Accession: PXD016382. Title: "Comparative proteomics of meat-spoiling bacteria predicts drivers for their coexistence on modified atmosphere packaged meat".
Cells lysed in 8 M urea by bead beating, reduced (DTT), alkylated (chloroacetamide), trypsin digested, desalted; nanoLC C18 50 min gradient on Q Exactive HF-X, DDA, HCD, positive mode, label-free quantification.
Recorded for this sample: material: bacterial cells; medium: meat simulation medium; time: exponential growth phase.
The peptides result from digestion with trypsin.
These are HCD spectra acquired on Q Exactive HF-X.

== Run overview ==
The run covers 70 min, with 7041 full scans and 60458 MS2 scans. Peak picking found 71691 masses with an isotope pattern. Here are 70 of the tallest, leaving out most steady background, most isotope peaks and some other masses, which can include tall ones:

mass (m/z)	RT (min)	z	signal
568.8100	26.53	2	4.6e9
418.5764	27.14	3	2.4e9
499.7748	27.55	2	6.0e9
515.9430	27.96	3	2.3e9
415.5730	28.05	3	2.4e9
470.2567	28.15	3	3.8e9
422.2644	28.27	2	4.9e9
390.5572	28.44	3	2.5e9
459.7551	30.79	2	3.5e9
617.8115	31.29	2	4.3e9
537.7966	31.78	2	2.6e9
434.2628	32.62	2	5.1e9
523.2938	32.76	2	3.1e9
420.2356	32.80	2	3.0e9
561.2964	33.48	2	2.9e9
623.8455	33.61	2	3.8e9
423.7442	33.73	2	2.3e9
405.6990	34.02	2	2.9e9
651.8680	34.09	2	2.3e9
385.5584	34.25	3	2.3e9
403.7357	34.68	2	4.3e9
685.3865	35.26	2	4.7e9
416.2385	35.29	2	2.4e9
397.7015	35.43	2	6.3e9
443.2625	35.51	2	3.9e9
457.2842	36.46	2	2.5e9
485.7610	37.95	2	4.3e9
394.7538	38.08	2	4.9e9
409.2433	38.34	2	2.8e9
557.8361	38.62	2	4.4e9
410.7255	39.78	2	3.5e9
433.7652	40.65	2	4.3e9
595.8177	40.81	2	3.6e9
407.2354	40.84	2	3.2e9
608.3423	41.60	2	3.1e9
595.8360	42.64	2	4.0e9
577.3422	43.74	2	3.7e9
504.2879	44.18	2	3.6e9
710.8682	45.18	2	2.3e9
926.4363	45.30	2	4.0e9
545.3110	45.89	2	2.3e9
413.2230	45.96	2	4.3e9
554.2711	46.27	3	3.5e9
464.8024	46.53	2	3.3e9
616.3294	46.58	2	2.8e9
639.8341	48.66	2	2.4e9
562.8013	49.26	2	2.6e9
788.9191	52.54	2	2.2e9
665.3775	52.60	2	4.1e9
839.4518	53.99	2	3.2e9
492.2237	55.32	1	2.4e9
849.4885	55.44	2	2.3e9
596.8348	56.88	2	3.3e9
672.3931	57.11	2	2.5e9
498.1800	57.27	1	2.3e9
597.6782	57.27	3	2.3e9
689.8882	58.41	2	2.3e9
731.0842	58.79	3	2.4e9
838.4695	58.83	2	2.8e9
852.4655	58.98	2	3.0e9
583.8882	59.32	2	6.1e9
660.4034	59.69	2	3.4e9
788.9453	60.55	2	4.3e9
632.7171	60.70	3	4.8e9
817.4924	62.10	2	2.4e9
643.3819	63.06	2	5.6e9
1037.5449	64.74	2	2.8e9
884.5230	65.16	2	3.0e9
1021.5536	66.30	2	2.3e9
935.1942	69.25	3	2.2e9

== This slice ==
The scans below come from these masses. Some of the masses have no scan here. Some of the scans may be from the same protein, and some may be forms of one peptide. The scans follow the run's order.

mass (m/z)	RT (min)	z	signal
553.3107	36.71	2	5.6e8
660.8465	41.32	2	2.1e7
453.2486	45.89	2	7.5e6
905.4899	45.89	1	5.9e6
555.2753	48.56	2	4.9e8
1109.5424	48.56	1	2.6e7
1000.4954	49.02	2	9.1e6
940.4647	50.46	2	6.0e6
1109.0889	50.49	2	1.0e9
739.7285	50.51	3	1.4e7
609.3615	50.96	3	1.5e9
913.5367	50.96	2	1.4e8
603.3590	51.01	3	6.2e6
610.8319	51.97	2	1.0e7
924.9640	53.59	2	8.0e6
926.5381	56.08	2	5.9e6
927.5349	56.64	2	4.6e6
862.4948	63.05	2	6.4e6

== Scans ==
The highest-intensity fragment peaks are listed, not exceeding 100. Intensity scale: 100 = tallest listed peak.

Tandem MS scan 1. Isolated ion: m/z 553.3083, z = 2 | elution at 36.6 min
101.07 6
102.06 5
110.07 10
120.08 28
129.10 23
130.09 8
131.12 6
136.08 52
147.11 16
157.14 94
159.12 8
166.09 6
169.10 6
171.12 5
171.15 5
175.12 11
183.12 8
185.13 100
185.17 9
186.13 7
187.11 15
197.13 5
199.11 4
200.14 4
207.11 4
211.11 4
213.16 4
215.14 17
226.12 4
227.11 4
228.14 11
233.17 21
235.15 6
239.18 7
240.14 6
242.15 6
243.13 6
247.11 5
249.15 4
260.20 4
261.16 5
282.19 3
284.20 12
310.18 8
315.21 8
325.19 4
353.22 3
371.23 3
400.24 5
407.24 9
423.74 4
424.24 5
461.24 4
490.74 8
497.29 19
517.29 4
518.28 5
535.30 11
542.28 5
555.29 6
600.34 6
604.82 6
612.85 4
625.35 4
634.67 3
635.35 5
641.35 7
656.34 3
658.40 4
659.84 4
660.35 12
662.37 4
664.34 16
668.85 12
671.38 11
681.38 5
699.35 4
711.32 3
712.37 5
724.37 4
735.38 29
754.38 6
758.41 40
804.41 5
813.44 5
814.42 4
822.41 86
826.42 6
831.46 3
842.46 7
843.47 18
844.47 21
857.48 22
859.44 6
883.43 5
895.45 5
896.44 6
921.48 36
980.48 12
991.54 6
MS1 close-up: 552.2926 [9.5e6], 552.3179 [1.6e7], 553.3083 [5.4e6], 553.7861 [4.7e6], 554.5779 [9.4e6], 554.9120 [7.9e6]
Peptide call: ALVSAEQM(+15.99)LK (0.99)
Protein: Fructose-1,6-bisphosphate aldolase, class II (fba, A0A1D2LKQ5)
Interpreted peaks: 101.07 [immonium Q]; 102.06 [immonium E]; 129.10 [y1-H2O]; 130.09 [y1-NH3]; 147.11 [y1]; 157.14 [a2]; 185.13 [b2]; 260.20 [y2]; 284.20 [b3]; 353.22 [b4-H2O]; 371.23 [b4]; 407.24 [y3]; 461.24 [y8++]; 517.29 [y4-H2O]; 535.30 [y4]; 600.34 [y5-CH4SO]; 664.34 [y5]; 671.38 [y6-CH4SO]; 735.38 [y6]; 758.41 [y7-CH4SO]; 804.41 [y7-H2O]; 822.41 [y7]; 857.48 [y8-CH4SO]; 921.48 [y8]
Probably co-isolated: AGVHSGDSIAVYPPQR/3 at m/z 551.96, with 175.12 [y1]; 228.14 [b3]; 400.24 [y3]; 497.29 [y4]; 711.32 [b8]

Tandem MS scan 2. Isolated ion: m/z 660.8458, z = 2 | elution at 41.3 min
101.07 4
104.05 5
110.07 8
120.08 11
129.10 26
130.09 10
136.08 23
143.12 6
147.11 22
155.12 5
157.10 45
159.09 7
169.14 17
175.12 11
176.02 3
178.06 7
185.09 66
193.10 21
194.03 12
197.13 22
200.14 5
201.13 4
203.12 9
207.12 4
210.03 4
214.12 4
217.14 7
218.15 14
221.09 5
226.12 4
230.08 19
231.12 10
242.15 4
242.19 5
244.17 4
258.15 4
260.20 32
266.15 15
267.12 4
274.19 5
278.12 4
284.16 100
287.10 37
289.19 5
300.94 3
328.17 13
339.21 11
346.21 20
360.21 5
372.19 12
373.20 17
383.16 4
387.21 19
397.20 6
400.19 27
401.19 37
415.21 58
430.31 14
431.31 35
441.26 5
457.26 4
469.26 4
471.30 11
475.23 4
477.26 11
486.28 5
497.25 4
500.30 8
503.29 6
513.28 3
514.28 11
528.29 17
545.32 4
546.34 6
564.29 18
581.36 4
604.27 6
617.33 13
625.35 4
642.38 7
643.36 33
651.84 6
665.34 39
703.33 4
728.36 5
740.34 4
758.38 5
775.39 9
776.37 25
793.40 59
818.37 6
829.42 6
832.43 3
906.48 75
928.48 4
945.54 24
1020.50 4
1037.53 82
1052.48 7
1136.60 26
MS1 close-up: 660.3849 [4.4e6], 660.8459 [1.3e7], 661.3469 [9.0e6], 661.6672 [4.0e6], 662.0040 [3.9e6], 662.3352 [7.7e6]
Peptide call: SPVMIQTSMGAAK (0.99)
Protein: Fructose-1,6-bisphosphate aldolase, class II (fba, A0A1D2LKQ5)
Interpreted peaks: 101.07 [immonium Q]; 104.05 [immonium M]; 129.10 [y1-H2O]; 130.09 [y1-NH3]; 147.11 [y1]; 157.10 [a2]; 169.14 [internal-PV-CO]; 185.09 [b2]; 197.13 [internal-PV]; 200.14 [y2-H2O]; 201.13 [y2-NH3]; 203.12 [internal-VM-CO]; 218.15 [y2]; 231.12 [internal-VM]; 242.15 [internal-IQ]; 266.15 [b3-H2O]; 284.16 [b3]; 289.19 [y3]; 328.17 [internal-PVM]; 346.21 [y4]; 373.20 [internal-MIQ]; 387.21 [a4]; 415.21 [b4]; 441.26 [internal-PVMI]; 477.26 [y5]; 500.30 [a5]; 528.29 [b5]; 564.29 [y6]; 617.33 [y12++]; 651.84 [precursor-H2O++]; 665.34 [y7]; 775.39 [y8-H2O]; 776.37 [y8-NH3]; 793.40 [y8]; 906.48 [y9]; 1020.50 [y10-NH3]; 1037.53 [y10]; 1136.60 [y11]

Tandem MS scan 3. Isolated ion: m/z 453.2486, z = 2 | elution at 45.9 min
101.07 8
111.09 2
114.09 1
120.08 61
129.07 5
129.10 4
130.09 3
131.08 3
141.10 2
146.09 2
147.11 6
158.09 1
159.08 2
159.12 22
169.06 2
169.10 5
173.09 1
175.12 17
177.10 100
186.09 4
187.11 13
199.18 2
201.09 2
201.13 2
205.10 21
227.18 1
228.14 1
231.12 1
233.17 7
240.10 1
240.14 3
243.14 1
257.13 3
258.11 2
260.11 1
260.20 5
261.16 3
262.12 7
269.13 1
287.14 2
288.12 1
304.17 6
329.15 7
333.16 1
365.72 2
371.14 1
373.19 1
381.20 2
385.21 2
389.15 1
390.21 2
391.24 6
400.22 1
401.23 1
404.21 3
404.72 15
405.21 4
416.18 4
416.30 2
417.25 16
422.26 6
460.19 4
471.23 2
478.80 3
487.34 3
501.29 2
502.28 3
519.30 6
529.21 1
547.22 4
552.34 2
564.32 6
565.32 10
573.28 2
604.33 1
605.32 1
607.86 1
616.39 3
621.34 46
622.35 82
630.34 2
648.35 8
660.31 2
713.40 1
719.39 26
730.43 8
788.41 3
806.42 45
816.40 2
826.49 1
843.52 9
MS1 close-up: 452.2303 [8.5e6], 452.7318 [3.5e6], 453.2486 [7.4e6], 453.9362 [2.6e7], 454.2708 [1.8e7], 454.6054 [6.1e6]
Peptide call: VSAEQMLK (0.99)
Protein: Fructose-1,6-bisphosphate aldolase, class II (fba, A0A1D2LKQ5)
Interpreted peaks: 101.07 [immonium Q]; 129.10 [y1-H2O]; 130.09 [y1-NH3]; 147.11 [y1]; 159.12 [a2]; 169.10 [b2-H2O]; 187.11 [b2]; 240.14 [b3-H2O]; 260.20 [y2]; 288.12 [internal-SAE]; 329.15 [internal-AEQ]; 371.14 [internal-EQM-H2O]; 373.19 [internal-QML]; 389.15 [internal-EQM]; 391.24 [y3]; 416.18 [internal-SAEQ]; 460.19 [internal-AEQM]; 501.29 [y4-H2O]; 502.28 [y4-NH3]; 519.30 [y4]; 630.34 [y5-H2O]; 648.35 [y5]; 719.39 [y6]; 788.41 [y7-H2O]; 806.42 [y7]

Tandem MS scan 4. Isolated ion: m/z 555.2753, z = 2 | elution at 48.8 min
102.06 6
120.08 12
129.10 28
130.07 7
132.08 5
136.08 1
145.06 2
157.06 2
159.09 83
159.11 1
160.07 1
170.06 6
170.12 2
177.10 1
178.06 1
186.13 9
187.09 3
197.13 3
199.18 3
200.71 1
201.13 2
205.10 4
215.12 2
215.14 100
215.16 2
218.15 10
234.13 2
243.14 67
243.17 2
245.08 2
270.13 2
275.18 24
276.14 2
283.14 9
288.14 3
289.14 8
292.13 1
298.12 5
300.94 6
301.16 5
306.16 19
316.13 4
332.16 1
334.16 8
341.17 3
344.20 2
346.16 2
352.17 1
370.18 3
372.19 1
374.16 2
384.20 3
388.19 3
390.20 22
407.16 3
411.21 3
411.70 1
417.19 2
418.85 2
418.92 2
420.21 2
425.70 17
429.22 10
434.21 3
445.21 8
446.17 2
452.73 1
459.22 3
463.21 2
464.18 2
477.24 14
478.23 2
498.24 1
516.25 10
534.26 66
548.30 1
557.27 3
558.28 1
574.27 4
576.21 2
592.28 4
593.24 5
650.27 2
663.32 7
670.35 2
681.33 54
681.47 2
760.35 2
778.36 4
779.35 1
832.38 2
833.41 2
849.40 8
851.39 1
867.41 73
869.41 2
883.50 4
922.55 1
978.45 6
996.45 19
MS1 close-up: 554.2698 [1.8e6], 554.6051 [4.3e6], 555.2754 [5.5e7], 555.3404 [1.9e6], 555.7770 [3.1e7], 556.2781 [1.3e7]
Peptide call: IEWFGSN(+0.98)GKA (0.99)
Protein: Fructose-1,6-bisphosphate aldolase, class II (fba, A0A1D2LKQ5)
Interpreted peaks: 102.06 [immonium E]; 120.08 [immonium F]; 145.06 [internal-GS]; 159.09 [immonium W]; 177.10 [internal-FG-CO]; 186.13 [internal-GK]; 201.13 [y2-NH3]; 205.10 [internal-FG]; 215.14 [a2]; 218.15 [y2]; 243.14 [b2]; 275.18 [y3]; 288.14 [internal-EW-CO]; 292.13 [internal-FGS]; 298.12 [internal-EW-H2O]; 301.16 [internal-N(+0.98)GK]; 306.16 [internal-WF-CO]; 316.13 [internal-EW]; 334.16 [internal-WF]; 341.17 [y7++]; 372.19 [y4-H2O]; 388.19 [internal-SN(+0.98)GK]; 390.20 [y4]; 407.16 [internal-FGSN(+0.98)]; 411.21 [b3-H2O]; 425.70 [y8-NH3++]; 429.22 [b3]; 434.21 [y8++]; 459.22 [y5-H2O]; 477.24 [y5]; 516.25 [y6-H2O]; 534.26 [y6]; 558.28 [b4-H2O]; 663.32 [y7-H2O]; 681.33 [y7]; 849.40 [y8-H2O]; 867.41 [y8]; 978.45 [y9-H2O]; 996.45 [y9]

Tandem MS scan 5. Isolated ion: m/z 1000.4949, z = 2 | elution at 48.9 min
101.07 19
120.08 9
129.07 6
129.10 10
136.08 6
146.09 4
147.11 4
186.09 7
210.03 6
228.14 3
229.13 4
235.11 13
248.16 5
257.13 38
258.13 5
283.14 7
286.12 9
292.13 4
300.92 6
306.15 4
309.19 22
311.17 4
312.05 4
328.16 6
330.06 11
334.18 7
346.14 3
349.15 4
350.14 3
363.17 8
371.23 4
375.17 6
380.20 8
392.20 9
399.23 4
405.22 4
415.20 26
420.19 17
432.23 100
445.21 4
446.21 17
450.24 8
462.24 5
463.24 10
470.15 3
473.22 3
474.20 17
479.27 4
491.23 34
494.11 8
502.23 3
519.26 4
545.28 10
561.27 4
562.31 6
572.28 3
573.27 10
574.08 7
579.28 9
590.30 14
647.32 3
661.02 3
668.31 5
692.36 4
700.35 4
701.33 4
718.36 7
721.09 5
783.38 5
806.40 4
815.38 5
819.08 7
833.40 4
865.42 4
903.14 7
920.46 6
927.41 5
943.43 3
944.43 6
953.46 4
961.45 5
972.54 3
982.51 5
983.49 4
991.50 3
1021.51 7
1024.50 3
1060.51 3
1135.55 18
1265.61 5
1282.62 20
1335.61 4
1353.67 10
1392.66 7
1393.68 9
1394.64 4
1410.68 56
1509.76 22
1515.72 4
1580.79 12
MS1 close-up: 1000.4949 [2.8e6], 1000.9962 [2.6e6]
Peptide call: AGQYAVGAFNTNNLEW(+15.99)TK (0.90)
Protein: Fructose-1,6-bisphosphate aldolase, class II (fba, A0A1D2LKQ5)
Interpreted peaks: 101.07 [a2]; 120.08 [immonium F]; 129.07 [b2]; 129.10 [y1-H2O]; 136.08 [immonium Y]; 147.11 [y1]; 186.09 [internal-GQ]; 228.14 [internal-NL]; 229.13 [a3]; 235.11 [internal-YA]; 248.16 [y2]; 257.13 [b3]; 292.13 [internal-QY]; 334.18 [internal-YAV]; 349.15 [internal-GQY]; 363.17 [internal-QYA]; 392.20 [a4]; 420.19 [b4]; 432.23 [y3-H2O]; 445.21 [internal-LEW(+15.99)]; 450.24 [y3]; 462.24 [internal-QYAV]; 463.24 [a5]; 473.22 [b5-H2O]; 474.20 [b5-NH3]; 491.23 [b5]; 561.27 [y4-H2O]; 562.31 [a6]; 572.28 [b6-H2O]; 573.27 [b6-NH3]; 579.28 [y4]; 590.30 [b6]; 647.32 [b7]; 692.36 [y5]; 700.35 [b8-H2O]; 701.33 [b8-NH3]; 718.36 [b8]; 806.40 [y6]; 865.42 [b9]; 920.46 [y7]; 961.45 [b10-H2O]; 991.50 [precursor-H2O++]; 1021.51 [y8]; 1135.55 [y9]; 1265.61 [y10-NH3]; 1282.62 [y10]; 1353.67 [y11]; 1392.66 [y12-H2O]; 1393.68 [y12-NH3]; 1410.68 [y12]; 1509.76 [y13]; 1580.79 [y14]

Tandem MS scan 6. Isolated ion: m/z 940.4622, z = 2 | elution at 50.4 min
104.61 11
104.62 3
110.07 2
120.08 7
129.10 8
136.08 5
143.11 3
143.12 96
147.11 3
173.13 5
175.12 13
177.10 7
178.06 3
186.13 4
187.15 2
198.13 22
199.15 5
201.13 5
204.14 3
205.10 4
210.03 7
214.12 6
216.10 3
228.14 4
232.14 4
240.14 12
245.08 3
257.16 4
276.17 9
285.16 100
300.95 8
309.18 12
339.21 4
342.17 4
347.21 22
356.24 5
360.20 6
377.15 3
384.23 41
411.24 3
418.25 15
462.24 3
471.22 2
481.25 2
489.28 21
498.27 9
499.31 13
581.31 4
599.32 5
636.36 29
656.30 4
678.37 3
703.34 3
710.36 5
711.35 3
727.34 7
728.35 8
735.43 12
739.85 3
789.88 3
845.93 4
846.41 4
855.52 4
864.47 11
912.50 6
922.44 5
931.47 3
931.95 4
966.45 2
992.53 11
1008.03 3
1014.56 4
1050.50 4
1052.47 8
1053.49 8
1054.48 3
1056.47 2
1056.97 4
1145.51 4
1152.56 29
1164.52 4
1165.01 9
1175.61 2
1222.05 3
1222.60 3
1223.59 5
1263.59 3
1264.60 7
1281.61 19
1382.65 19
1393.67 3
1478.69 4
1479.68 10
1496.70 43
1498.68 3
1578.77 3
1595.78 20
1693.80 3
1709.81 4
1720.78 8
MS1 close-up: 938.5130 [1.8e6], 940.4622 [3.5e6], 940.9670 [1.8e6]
Peptide call: (+57.02)-INVNTEC(+57.02)QEVFAAATR (0.85)
Protein: Fructose-1,6-bisphosphate aldolase, class II (fba, A0A1D2LKQ5)
Interpreted peaks: 120.08 [immonium F]; 143.12 [a1]; 175.12 [y1]; 186.13 [internal-NV-CO]; 214.12 [internal-NV]; 216.10 [internal-NT]; 257.16 [a2]; 276.17 [y2]; 285.16 [b2]; 347.21 [y3]; 356.24 [a3]; 384.23 [b3]; 418.25 [y4]; 481.25 [b4-NH3]; 489.28 [y5]; 498.27 [b4]; 581.31 [b5-H2O]; 599.32 [b5]; 636.36 [y6]; 710.36 [b6-H2O]; 711.35 [b6-NH3]; 735.43 [y7]; 739.85 [y13-H2O++]; 789.88 [y14-NH3++]; 846.41 [y15-H2O++]; 864.47 [y8]; 931.95 [precursor-NH3++]; 992.53 [y9]; 1145.51 [b9]; 1152.56 [y10]; 1263.59 [y11-H2O]; 1281.61 [y11]; 1382.65 [y12]; 1478.69 [y13-H2O]; 1479.68 [y13-NH3]; 1496.70 [y13]; 1595.78 [y14]; 1709.81 [y15]

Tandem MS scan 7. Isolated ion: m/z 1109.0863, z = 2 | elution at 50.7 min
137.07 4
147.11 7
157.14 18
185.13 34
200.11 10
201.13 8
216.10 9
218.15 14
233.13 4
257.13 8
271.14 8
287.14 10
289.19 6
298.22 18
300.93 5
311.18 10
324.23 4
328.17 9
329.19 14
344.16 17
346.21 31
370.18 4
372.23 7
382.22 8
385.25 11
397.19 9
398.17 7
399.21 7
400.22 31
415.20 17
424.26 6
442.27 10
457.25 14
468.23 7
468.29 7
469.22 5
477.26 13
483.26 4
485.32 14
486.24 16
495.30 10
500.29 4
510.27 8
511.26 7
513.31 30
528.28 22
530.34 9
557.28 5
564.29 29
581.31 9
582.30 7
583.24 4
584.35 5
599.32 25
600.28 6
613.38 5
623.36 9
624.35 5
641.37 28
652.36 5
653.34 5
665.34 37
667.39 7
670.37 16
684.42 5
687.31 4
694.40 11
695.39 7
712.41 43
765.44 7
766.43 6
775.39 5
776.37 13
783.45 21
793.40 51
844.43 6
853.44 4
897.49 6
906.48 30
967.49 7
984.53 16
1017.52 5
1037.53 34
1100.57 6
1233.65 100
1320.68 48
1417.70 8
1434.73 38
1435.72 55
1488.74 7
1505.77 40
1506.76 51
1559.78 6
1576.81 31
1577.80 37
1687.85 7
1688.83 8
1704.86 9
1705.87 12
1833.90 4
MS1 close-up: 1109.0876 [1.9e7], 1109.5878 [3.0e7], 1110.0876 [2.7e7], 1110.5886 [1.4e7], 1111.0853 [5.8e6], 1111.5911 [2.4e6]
Compared with scan 2, the neutral mass is about 896.48 Da heavier. Recurring here: that scan's y3, y4, y5, y6, y7, y8, y9 and y10.
Peptide call: AILSGAQAANSPVMIQTSMGAAK (0.99)
Protein: Fructose-1,6-bisphosphate aldolase, class II (fba, A0A1D2LKQ5)
Interpreted peaks: 147.11 [y1]; 157.14 [a2]; 185.13 [b2]; 200.11 [internal-AQ]; 201.13 [y2-NH3]; 216.10 [internal-SGA]; 218.15 [y2]; 257.13 [internal-GAQ]; 271.14 [internal-AQA]; 289.19 [y3]; 298.22 [b3]; 328.17 [internal-GAQA]; 329.19 [y4-NH3]; 344.16 [internal-SGAQ]; 346.21 [y4]; 370.18 [internal-ANSP]; 385.25 [b4]; 424.26 [b5-H2O]; 442.27 [b5]; 477.26 [y5]; 485.32 [a6]; 495.30 [b6-H2O]; 513.31 [b6]; 564.29 [y6]; 613.38 [a7]; 623.36 [b7-H2O]; 624.35 [b7-NH3]; 641.37 [b7]; 665.34 [y7]; 670.37 [internal-PVMIQT]; 684.42 [a8]; 694.40 [b8-H2O]; 695.39 [b8-NH3]; 712.41 [b8]; 765.44 [b9-H2O]; 775.39 [y8-H2O]; 776.37 [y8-NH3]; 783.45 [b9]; 793.40 [y8]; 844.43 [y17-NH3++]; 897.49 [b10]; 906.48 [y9]; 967.49 [b11-NH3]; 984.53 [b11]; 1037.53 [y10]; 1100.57 [precursor-NH3++]; 1233.65 [y12]; 1320.68 [y13]; 1417.70 [y14-NH3]; 1434.73 [y14]; 1435.72 [y14 isotope]; 1488.74 [y15-NH3]; 1505.77 [y15]; 1559.78 [y16-NH3]; 1576.81 [y16]; 1577.80 [y16 isotope]; 1687.85 [y17-NH3]; 1704.86 [y17]; 1705.87 [y17 isotope]

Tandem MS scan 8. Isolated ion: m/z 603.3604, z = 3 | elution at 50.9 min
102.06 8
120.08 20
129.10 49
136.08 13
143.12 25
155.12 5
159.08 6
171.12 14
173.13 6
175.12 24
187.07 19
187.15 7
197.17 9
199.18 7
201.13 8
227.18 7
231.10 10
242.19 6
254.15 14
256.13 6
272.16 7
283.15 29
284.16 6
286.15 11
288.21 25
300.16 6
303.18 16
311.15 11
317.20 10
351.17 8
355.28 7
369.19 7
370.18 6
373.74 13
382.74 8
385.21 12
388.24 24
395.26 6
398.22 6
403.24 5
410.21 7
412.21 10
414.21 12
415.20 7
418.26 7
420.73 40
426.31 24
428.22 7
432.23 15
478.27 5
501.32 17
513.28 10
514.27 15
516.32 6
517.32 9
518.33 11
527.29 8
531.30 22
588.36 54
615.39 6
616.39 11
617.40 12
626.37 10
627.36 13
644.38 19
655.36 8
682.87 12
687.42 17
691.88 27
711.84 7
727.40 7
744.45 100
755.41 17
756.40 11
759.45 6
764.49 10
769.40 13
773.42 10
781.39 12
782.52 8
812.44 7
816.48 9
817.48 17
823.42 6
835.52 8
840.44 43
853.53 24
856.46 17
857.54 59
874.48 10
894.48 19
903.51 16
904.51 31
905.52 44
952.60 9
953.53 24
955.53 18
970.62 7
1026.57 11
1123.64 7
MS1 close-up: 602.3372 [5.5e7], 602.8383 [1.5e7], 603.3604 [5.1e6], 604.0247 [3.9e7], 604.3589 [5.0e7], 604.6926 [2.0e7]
Peptide call: KLLAPGTTAVT(-18.01)ELVEQR (0.85)
Protein: Fructose-1,6-bisphosphate aldolase, class II (fba, A0A1D2LKQ5)
Interpreted peaks: 102.06 [immonium E]; 175.12 [y1]; 242.19 [b2]; 254.15 [internal-AVT(-18.01)]; 256.13 [internal-PGT]; 272.16 [internal-TAV]; 286.15 [y2-NH3]; 303.18 [y2]; 355.28 [b3]; 382.74 [b8-H2O++]; 414.21 [y3-H2O]; 415.20 [y3-NH3]; 418.26 [b9-H2O++]; 426.31 [b4]; 428.22 [internal-PGTTA]; 432.23 [y3]; 478.27 [y8++]; 513.28 [y4-H2O]; 514.27 [y4-NH3]; 518.33 [b11++]; 527.29 [internal-PGTTAV]; 531.30 [y4]; 626.37 [y5-H2O]; 627.36 [y5-NH3]; 644.38 [y5]; 682.87 [y13-H2O++]; 691.88 [y13++]; 727.40 [y14++]; 755.41 [y6-H2O]; 756.40 [y6-NH3]; 773.42 [y6]; 817.48 [b16++]; 835.52 [b9-H2O]; 853.53 [b9]; 856.46 [y7]; 952.60 [b10]; 955.53 [y8]; 1026.57 [y9]

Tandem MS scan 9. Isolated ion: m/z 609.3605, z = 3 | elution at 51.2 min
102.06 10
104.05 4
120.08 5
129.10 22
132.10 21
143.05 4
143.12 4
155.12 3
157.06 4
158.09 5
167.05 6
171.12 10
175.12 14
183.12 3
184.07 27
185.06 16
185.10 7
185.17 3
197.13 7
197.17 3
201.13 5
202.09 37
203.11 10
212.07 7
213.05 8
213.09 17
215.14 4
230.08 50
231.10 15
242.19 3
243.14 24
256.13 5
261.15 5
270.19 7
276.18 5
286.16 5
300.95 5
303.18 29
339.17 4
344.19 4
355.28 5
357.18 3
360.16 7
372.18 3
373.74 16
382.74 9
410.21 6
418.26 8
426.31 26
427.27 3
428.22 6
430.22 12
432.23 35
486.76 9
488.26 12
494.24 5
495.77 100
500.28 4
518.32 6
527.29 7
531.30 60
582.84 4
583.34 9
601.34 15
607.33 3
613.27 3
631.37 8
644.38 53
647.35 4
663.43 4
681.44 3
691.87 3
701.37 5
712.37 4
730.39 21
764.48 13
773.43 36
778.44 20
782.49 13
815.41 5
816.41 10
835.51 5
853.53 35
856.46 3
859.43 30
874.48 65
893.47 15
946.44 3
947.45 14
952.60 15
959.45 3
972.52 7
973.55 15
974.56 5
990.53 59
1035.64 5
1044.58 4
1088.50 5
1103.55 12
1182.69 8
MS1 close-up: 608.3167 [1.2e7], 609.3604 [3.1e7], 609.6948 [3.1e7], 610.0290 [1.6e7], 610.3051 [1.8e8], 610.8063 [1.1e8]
Compared with scan 8, the neutral mass is about 18.00 Da heavier. The peaks in common include that scan's b9, b10, y1, y2, y3, y4, y5 and y6. Moved by the same mass: scan 8's y7 to 874.48, y8 to 973.55, y9 to 1044.58.
Peptide call: KLLAPGTTAVTELVEQR (0.99)
Protein: Fructose-1,6-bisphosphate aldolase, class II (fba, A0A1D2LKQ5)
Interpreted peaks: 102.06 [immonium E]; 158.09 [y1-NH3]; 175.12 [y1]; 242.19 [b2]; 256.13 [internal-PGT]; 286.16 [y2-NH3]; 303.18 [y2]; 339.17 [internal-VEQ-H2O]; 344.19 [internal-TEL]; 355.28 [b3]; 357.18 [internal-VEQ]; 382.74 [b8-H2O++]; 418.26 [b9-H2O++]; 426.31 [b4]; 427.27 [b9++]; 428.22 [internal-PGTTA]; 432.23 [y3]; 518.32 [b11-H2O++]; 527.29 [internal-PGTTAV]; 531.30 [y4]; 582.84 [b12-H2O++]; 583.34 [b12-NH3++]; 644.38 [y5]; 663.43 [b7-H2O]; 681.44 [b7]; 691.87 [y13-H2O++]; 764.48 [b8-H2O]; 773.43 [y6]; 782.49 [b8]; 835.51 [b9-H2O]; 853.53 [b9]; 856.46 [y7-H2O]; 874.48 [y7]; 952.60 [b10]; 973.55 [y8]; 1035.64 [b11-H2O]; 1044.58 [y9]; 1182.69 [b12]

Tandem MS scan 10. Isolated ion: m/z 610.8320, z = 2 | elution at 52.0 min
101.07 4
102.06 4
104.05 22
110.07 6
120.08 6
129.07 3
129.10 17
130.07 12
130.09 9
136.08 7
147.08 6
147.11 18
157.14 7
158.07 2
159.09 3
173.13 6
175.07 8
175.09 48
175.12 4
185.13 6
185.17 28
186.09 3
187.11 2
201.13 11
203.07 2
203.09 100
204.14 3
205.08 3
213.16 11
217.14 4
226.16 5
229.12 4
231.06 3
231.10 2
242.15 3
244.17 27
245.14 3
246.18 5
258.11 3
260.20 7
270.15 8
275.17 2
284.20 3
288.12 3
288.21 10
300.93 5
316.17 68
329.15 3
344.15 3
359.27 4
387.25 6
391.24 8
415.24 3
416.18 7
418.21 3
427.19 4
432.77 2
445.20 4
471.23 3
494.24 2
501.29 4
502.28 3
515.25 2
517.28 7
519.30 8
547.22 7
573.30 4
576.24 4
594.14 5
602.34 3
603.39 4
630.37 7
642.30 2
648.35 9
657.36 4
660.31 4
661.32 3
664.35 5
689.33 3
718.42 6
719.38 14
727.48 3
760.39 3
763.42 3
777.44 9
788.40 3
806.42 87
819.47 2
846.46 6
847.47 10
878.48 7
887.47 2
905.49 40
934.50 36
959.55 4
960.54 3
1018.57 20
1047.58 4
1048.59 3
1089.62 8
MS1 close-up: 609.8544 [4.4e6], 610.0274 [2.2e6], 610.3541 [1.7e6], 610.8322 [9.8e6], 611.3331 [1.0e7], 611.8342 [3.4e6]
Compared with scan 3, the neutral mass is about 315.17 Da heavier. Shared peaks include scan 3's y1, y2, y3, y4, y5, y6 and y7. Shifted by that mass: scan 3's b2 to 502.28 (b5 here).
Peptide call: MALVSAEQMLK (0.99)
Protein: Fructose-1,6-bisphosphate aldolase, class II (fba, A0A1D2LKQ5)
Interpreted peaks: 101.07 [immonium Q]; 102.06 [immonium E]; 104.05 [immonium M]; 129.10 [y1-H2O]; 130.09 [y1-NH3]; 147.11 [y1]; 157.14 [internal-AL-CO]; 175.09 [a2]; 185.13 [internal-AL]; 185.17 [internal-LV-CO]; 187.11 [internal-VS]; 203.09 [b2]; 213.16 [internal-LV]; 217.14 [internal-ML-CO]; 245.14 [internal-ML]; 258.11 [internal-EQ]; 260.20 [y2]; 284.20 [internal-ALV]; 288.12 [internal-SAE]; 316.17 [b3]; 329.15 [internal-AEQ]; 387.25 [a4]; 391.24 [y3]; 415.24 [b4]; 416.18 [internal-SAEQ]; 501.29 [y4-H2O]; 502.28 [b5]; 519.30 [y4]; 648.35 [y5]; 719.38 [y6]; 788.40 [y7-H2O]; 806.42 [y7]; 887.47 [y8-H2O]; 905.49 [y8]; 1018.57 [y9]; 1089.62 [y10]

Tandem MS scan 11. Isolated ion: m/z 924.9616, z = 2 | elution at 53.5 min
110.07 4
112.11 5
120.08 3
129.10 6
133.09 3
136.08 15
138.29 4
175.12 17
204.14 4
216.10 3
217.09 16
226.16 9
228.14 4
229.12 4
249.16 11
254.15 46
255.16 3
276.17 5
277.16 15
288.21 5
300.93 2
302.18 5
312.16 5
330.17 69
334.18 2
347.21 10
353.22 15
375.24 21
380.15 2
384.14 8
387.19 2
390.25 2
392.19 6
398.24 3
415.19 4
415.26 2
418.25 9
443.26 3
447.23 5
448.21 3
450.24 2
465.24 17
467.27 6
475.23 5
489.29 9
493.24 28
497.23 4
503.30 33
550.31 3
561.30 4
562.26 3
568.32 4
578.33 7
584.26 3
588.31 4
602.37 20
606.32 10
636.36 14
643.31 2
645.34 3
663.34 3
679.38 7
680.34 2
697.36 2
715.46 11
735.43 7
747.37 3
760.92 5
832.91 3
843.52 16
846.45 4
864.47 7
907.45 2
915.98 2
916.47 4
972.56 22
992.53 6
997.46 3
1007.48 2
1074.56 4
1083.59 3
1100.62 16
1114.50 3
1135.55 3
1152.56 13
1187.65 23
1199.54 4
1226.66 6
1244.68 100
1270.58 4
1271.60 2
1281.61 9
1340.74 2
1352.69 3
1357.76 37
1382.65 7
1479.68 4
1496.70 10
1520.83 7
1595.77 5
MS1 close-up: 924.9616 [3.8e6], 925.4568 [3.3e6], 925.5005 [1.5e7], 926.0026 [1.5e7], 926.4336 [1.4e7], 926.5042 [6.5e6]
Relative to scan 6, the neutral mass is about 31.00 Da lighter. Shared peaks include that scan's y7, y8, y9, y10, y11, y12, y13 and y14. Moved by the same mass: scan 6's b2 to 254.15, b3 to 353.22, b4 to 467.27, b5 to 568.32, b9 to 1114.50.
Peptide call: (+26.02)-INVNTEC(+57.02)QEVFAAATR (0.85)
Protein: Fructose-1,6-bisphosphate aldolase, class II (fba, A0A1D2LKQ5)
Interpreted peaks: 112.11 [a1]; 120.08 [immonium F]; 175.12 [y1]; 226.16 [a2]; 254.15 [b2]; 276.17 [y2]; 347.21 [y3]; 353.22 [b3]; 418.25 [y4]; 447.23 [internal-EVFA]; 450.24 [b4-NH3]; 467.27 [b4]; 489.29 [y5]; 550.31 [b5-H2O]; 568.32 [b5]; 636.36 [y6]; 680.34 [b6-NH3]; 697.36 [b6]; 735.43 [y7]; 864.47 [y8]; 992.53 [y9]; 1114.50 [b9]; 1135.55 [y10-NH3]; 1152.56 [y10]; 1281.61 [y11]; 1382.65 [y12]; 1479.68 [y13-NH3]; 1496.70 [y13]; 1595.77 [y14]

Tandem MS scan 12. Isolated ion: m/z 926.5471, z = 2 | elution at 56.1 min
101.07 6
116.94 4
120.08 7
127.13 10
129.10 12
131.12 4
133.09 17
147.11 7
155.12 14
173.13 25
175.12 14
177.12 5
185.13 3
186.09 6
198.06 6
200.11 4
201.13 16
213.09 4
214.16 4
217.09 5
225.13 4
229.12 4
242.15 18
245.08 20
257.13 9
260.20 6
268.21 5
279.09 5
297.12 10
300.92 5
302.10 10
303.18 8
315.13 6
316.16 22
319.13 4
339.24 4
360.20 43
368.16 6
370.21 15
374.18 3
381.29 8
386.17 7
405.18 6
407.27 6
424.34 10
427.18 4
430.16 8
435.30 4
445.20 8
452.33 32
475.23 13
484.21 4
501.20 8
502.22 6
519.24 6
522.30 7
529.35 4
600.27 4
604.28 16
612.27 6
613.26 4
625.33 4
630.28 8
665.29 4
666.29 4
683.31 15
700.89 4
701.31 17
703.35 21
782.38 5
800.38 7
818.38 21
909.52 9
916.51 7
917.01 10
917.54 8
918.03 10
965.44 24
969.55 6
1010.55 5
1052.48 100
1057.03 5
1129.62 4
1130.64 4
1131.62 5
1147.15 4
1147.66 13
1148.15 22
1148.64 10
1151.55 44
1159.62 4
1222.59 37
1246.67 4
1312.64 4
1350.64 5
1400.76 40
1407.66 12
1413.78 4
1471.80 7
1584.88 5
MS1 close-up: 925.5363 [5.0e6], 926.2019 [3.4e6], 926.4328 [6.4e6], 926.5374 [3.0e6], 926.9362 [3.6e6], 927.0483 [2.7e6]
Peptide call: none found

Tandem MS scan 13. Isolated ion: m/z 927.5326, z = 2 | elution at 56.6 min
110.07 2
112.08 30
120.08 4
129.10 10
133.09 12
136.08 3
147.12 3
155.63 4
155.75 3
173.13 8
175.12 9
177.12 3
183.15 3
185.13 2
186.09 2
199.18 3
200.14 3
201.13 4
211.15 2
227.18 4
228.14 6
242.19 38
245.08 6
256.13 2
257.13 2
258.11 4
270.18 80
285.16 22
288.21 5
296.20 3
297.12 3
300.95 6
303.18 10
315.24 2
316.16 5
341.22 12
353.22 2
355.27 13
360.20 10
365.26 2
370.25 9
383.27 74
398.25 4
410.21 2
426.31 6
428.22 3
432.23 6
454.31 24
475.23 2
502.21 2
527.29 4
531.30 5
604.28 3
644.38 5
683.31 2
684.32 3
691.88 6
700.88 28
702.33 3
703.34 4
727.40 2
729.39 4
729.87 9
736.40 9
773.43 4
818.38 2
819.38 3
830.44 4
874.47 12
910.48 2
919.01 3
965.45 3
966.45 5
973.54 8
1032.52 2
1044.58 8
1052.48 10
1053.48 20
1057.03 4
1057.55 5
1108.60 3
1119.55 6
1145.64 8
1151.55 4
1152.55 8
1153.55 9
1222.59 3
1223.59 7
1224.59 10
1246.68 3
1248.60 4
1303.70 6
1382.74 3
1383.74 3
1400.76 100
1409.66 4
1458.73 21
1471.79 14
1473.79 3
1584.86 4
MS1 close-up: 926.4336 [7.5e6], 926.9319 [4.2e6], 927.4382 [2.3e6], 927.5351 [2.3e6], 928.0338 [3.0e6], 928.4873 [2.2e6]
Compared with scan 9, this peptide measures about 27.99 Da heavier. Shared peaks include that scan's y2, y3, y4, y5, y6, y7, y8 and y9. Shifted by that mass: that scan's b2 to 270.18, b3 to 383.27, b4 to 454.31.
Peptide call: K(+27.99)LLAPGTTAVTELVEQR (0.90)
Protein: Fructose-1,6-bisphosphate aldolase, class II (fba, A0A1D2LKQ5)
Interpreted peaks: 129.10 [a1]; 173.13 [internal-VT-CO]; 175.12 [y1]; 185.13 [internal-LA]; 199.18 [internal-LL-CO]; 201.13 [internal-VT]; 227.18 [internal-LL]; 242.19 [a2]; 256.13 [internal-PGT]; 258.11 [internal-EQ]; 270.18 [b2]; 303.18 [y2]; 355.27 [a3]; 365.26 [b3-H2O]; 383.27 [b3]; 426.31 [a4]; 428.22 [internal-PGTTA]; 432.23 [y3]; 454.31 [b4]; 527.29 [internal-PGTTAV]; 531.30 [y4]; 644.38 [y5]; 691.88 [y13-H2O++]; 700.88 [y13++]; 727.40 [y14-H2O++]; 736.40 [y14++]; 773.43 [y6]; 874.47 [y7]; 973.54 [y8]; 1044.58 [y9]; 1145.64 [y10]; 1246.68 [y11]; 1303.70 [y12]; 1382.74 [y13-H2O]; 1383.74 [y13-NH3]; 1400.76 [y13]; 1471.79 [y14]

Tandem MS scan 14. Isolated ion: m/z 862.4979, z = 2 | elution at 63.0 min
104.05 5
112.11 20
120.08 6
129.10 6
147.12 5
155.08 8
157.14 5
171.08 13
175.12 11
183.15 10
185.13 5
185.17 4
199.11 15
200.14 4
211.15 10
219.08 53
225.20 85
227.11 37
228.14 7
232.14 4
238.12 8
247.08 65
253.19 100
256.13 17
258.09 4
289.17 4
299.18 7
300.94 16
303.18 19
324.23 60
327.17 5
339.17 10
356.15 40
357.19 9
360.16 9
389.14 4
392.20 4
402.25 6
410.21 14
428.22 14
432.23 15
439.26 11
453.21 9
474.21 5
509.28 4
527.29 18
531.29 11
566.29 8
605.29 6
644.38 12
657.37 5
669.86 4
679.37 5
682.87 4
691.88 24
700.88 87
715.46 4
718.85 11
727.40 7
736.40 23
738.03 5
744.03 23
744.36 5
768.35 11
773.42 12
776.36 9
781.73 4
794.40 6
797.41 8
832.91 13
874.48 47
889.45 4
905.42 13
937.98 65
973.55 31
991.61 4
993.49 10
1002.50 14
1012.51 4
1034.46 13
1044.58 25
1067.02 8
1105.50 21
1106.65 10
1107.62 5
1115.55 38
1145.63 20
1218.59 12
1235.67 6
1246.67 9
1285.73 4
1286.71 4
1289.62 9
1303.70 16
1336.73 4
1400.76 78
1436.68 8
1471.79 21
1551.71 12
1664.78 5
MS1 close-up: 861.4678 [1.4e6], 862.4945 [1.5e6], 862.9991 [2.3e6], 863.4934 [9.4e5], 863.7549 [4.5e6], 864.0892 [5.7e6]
Compared with scan 9, the neutral mass is about 102.08 Da lighter. Recurring here: that scan's y2, y3, y4, y5, y6, y7, y8 and y9. Moved by the same mass: that scan's b3 to 253.19 (b2 here), b4 to 324.23 (b3 here).
Peptide call: (+26.02)-LLAPGTTAVTELVEQR (0.85)
Protein: Fructose-1,6-bisphosphate aldolase, class II (fba, A0A1D2LKQ5)
Interpreted peaks: 112.11 [a1]; 155.08 [internal-PG]; 157.14 [internal-LA-CO]; 175.12 [y1]; 185.13 [internal-LA]; 225.20 [a2]; 238.12 [internal-PGT-H2O]; 253.19 [b2]; 256.13 [internal-PGT]; 303.18 [y2]; 324.23 [b3]; 327.17 [internal-APGT]; 428.22 [internal-PGTTA]; 432.23 [y3]; 527.29 [internal-PGTTAV]; 531.29 [y4]; 644.38 [y5]; 691.88 [y13-H2O++]; 700.88 [y13++]; 727.40 [y14-H2O++]; 736.40 [y14++]; 773.42 [y6]; 874.48 [y7]; 973.55 [y8]; 1044.58 [y9]; 1145.63 [y10]; 1246.67 [y11]; 1303.70 [y12]; 1400.76 [y13]; 1471.79 [y14]

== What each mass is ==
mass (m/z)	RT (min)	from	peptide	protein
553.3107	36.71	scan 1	ALVSAEQM(+15.99)LK	fba
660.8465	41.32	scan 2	SPVMIQTSMGAAK	fba
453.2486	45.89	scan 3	VSAEQMLK	fba
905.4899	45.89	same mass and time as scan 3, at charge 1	VSAEQMLK	fba
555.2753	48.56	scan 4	IEWFGSN(+0.98)GKA	fba
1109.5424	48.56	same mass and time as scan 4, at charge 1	IEWFGSN(+0.98)GKA	fba
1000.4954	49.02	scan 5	AGQYAVGAFNTNNLEW(+15.99)TK	fba
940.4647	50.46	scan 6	(+57.02)-INVNTEC(+57.02)QEVFAAATR	fba
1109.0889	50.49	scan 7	AILSGAQAANSPVMIQTSMGAAK	fba
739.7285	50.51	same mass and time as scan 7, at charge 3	AILSGAQAANSPVMIQTSMGAAK	fba
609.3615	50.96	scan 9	KLLAPGTTAVTELVEQR	fba
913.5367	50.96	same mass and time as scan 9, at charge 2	KLLAPGTTAVTELVEQR	fba
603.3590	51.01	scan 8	KLLAPGTTAVT(-18.01)ELVEQR	fba
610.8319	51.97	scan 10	MALVSAEQMLK	fba
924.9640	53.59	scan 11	(+26.02)-INVNTEC(+57.02)QEVFAAATR	fba
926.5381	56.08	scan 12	unknown	-
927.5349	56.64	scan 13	K(+27.99)LLAPGTTAVTELVEQR	fba
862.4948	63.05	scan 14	(+26.02)-LLAPGTTAVTELVEQR	fba

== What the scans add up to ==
- Scans 1, 2, 3, 4, 5, 6, 7, 8, 9, 10, 11, 13 and 14: 10 peptides of Fructose-1,6-bisphosphate aldolase, class II (fba, A0A1D2LKQ5). These scans cover residues 1-11, 15-55, 229-244 and 262-288 of its 288 residues.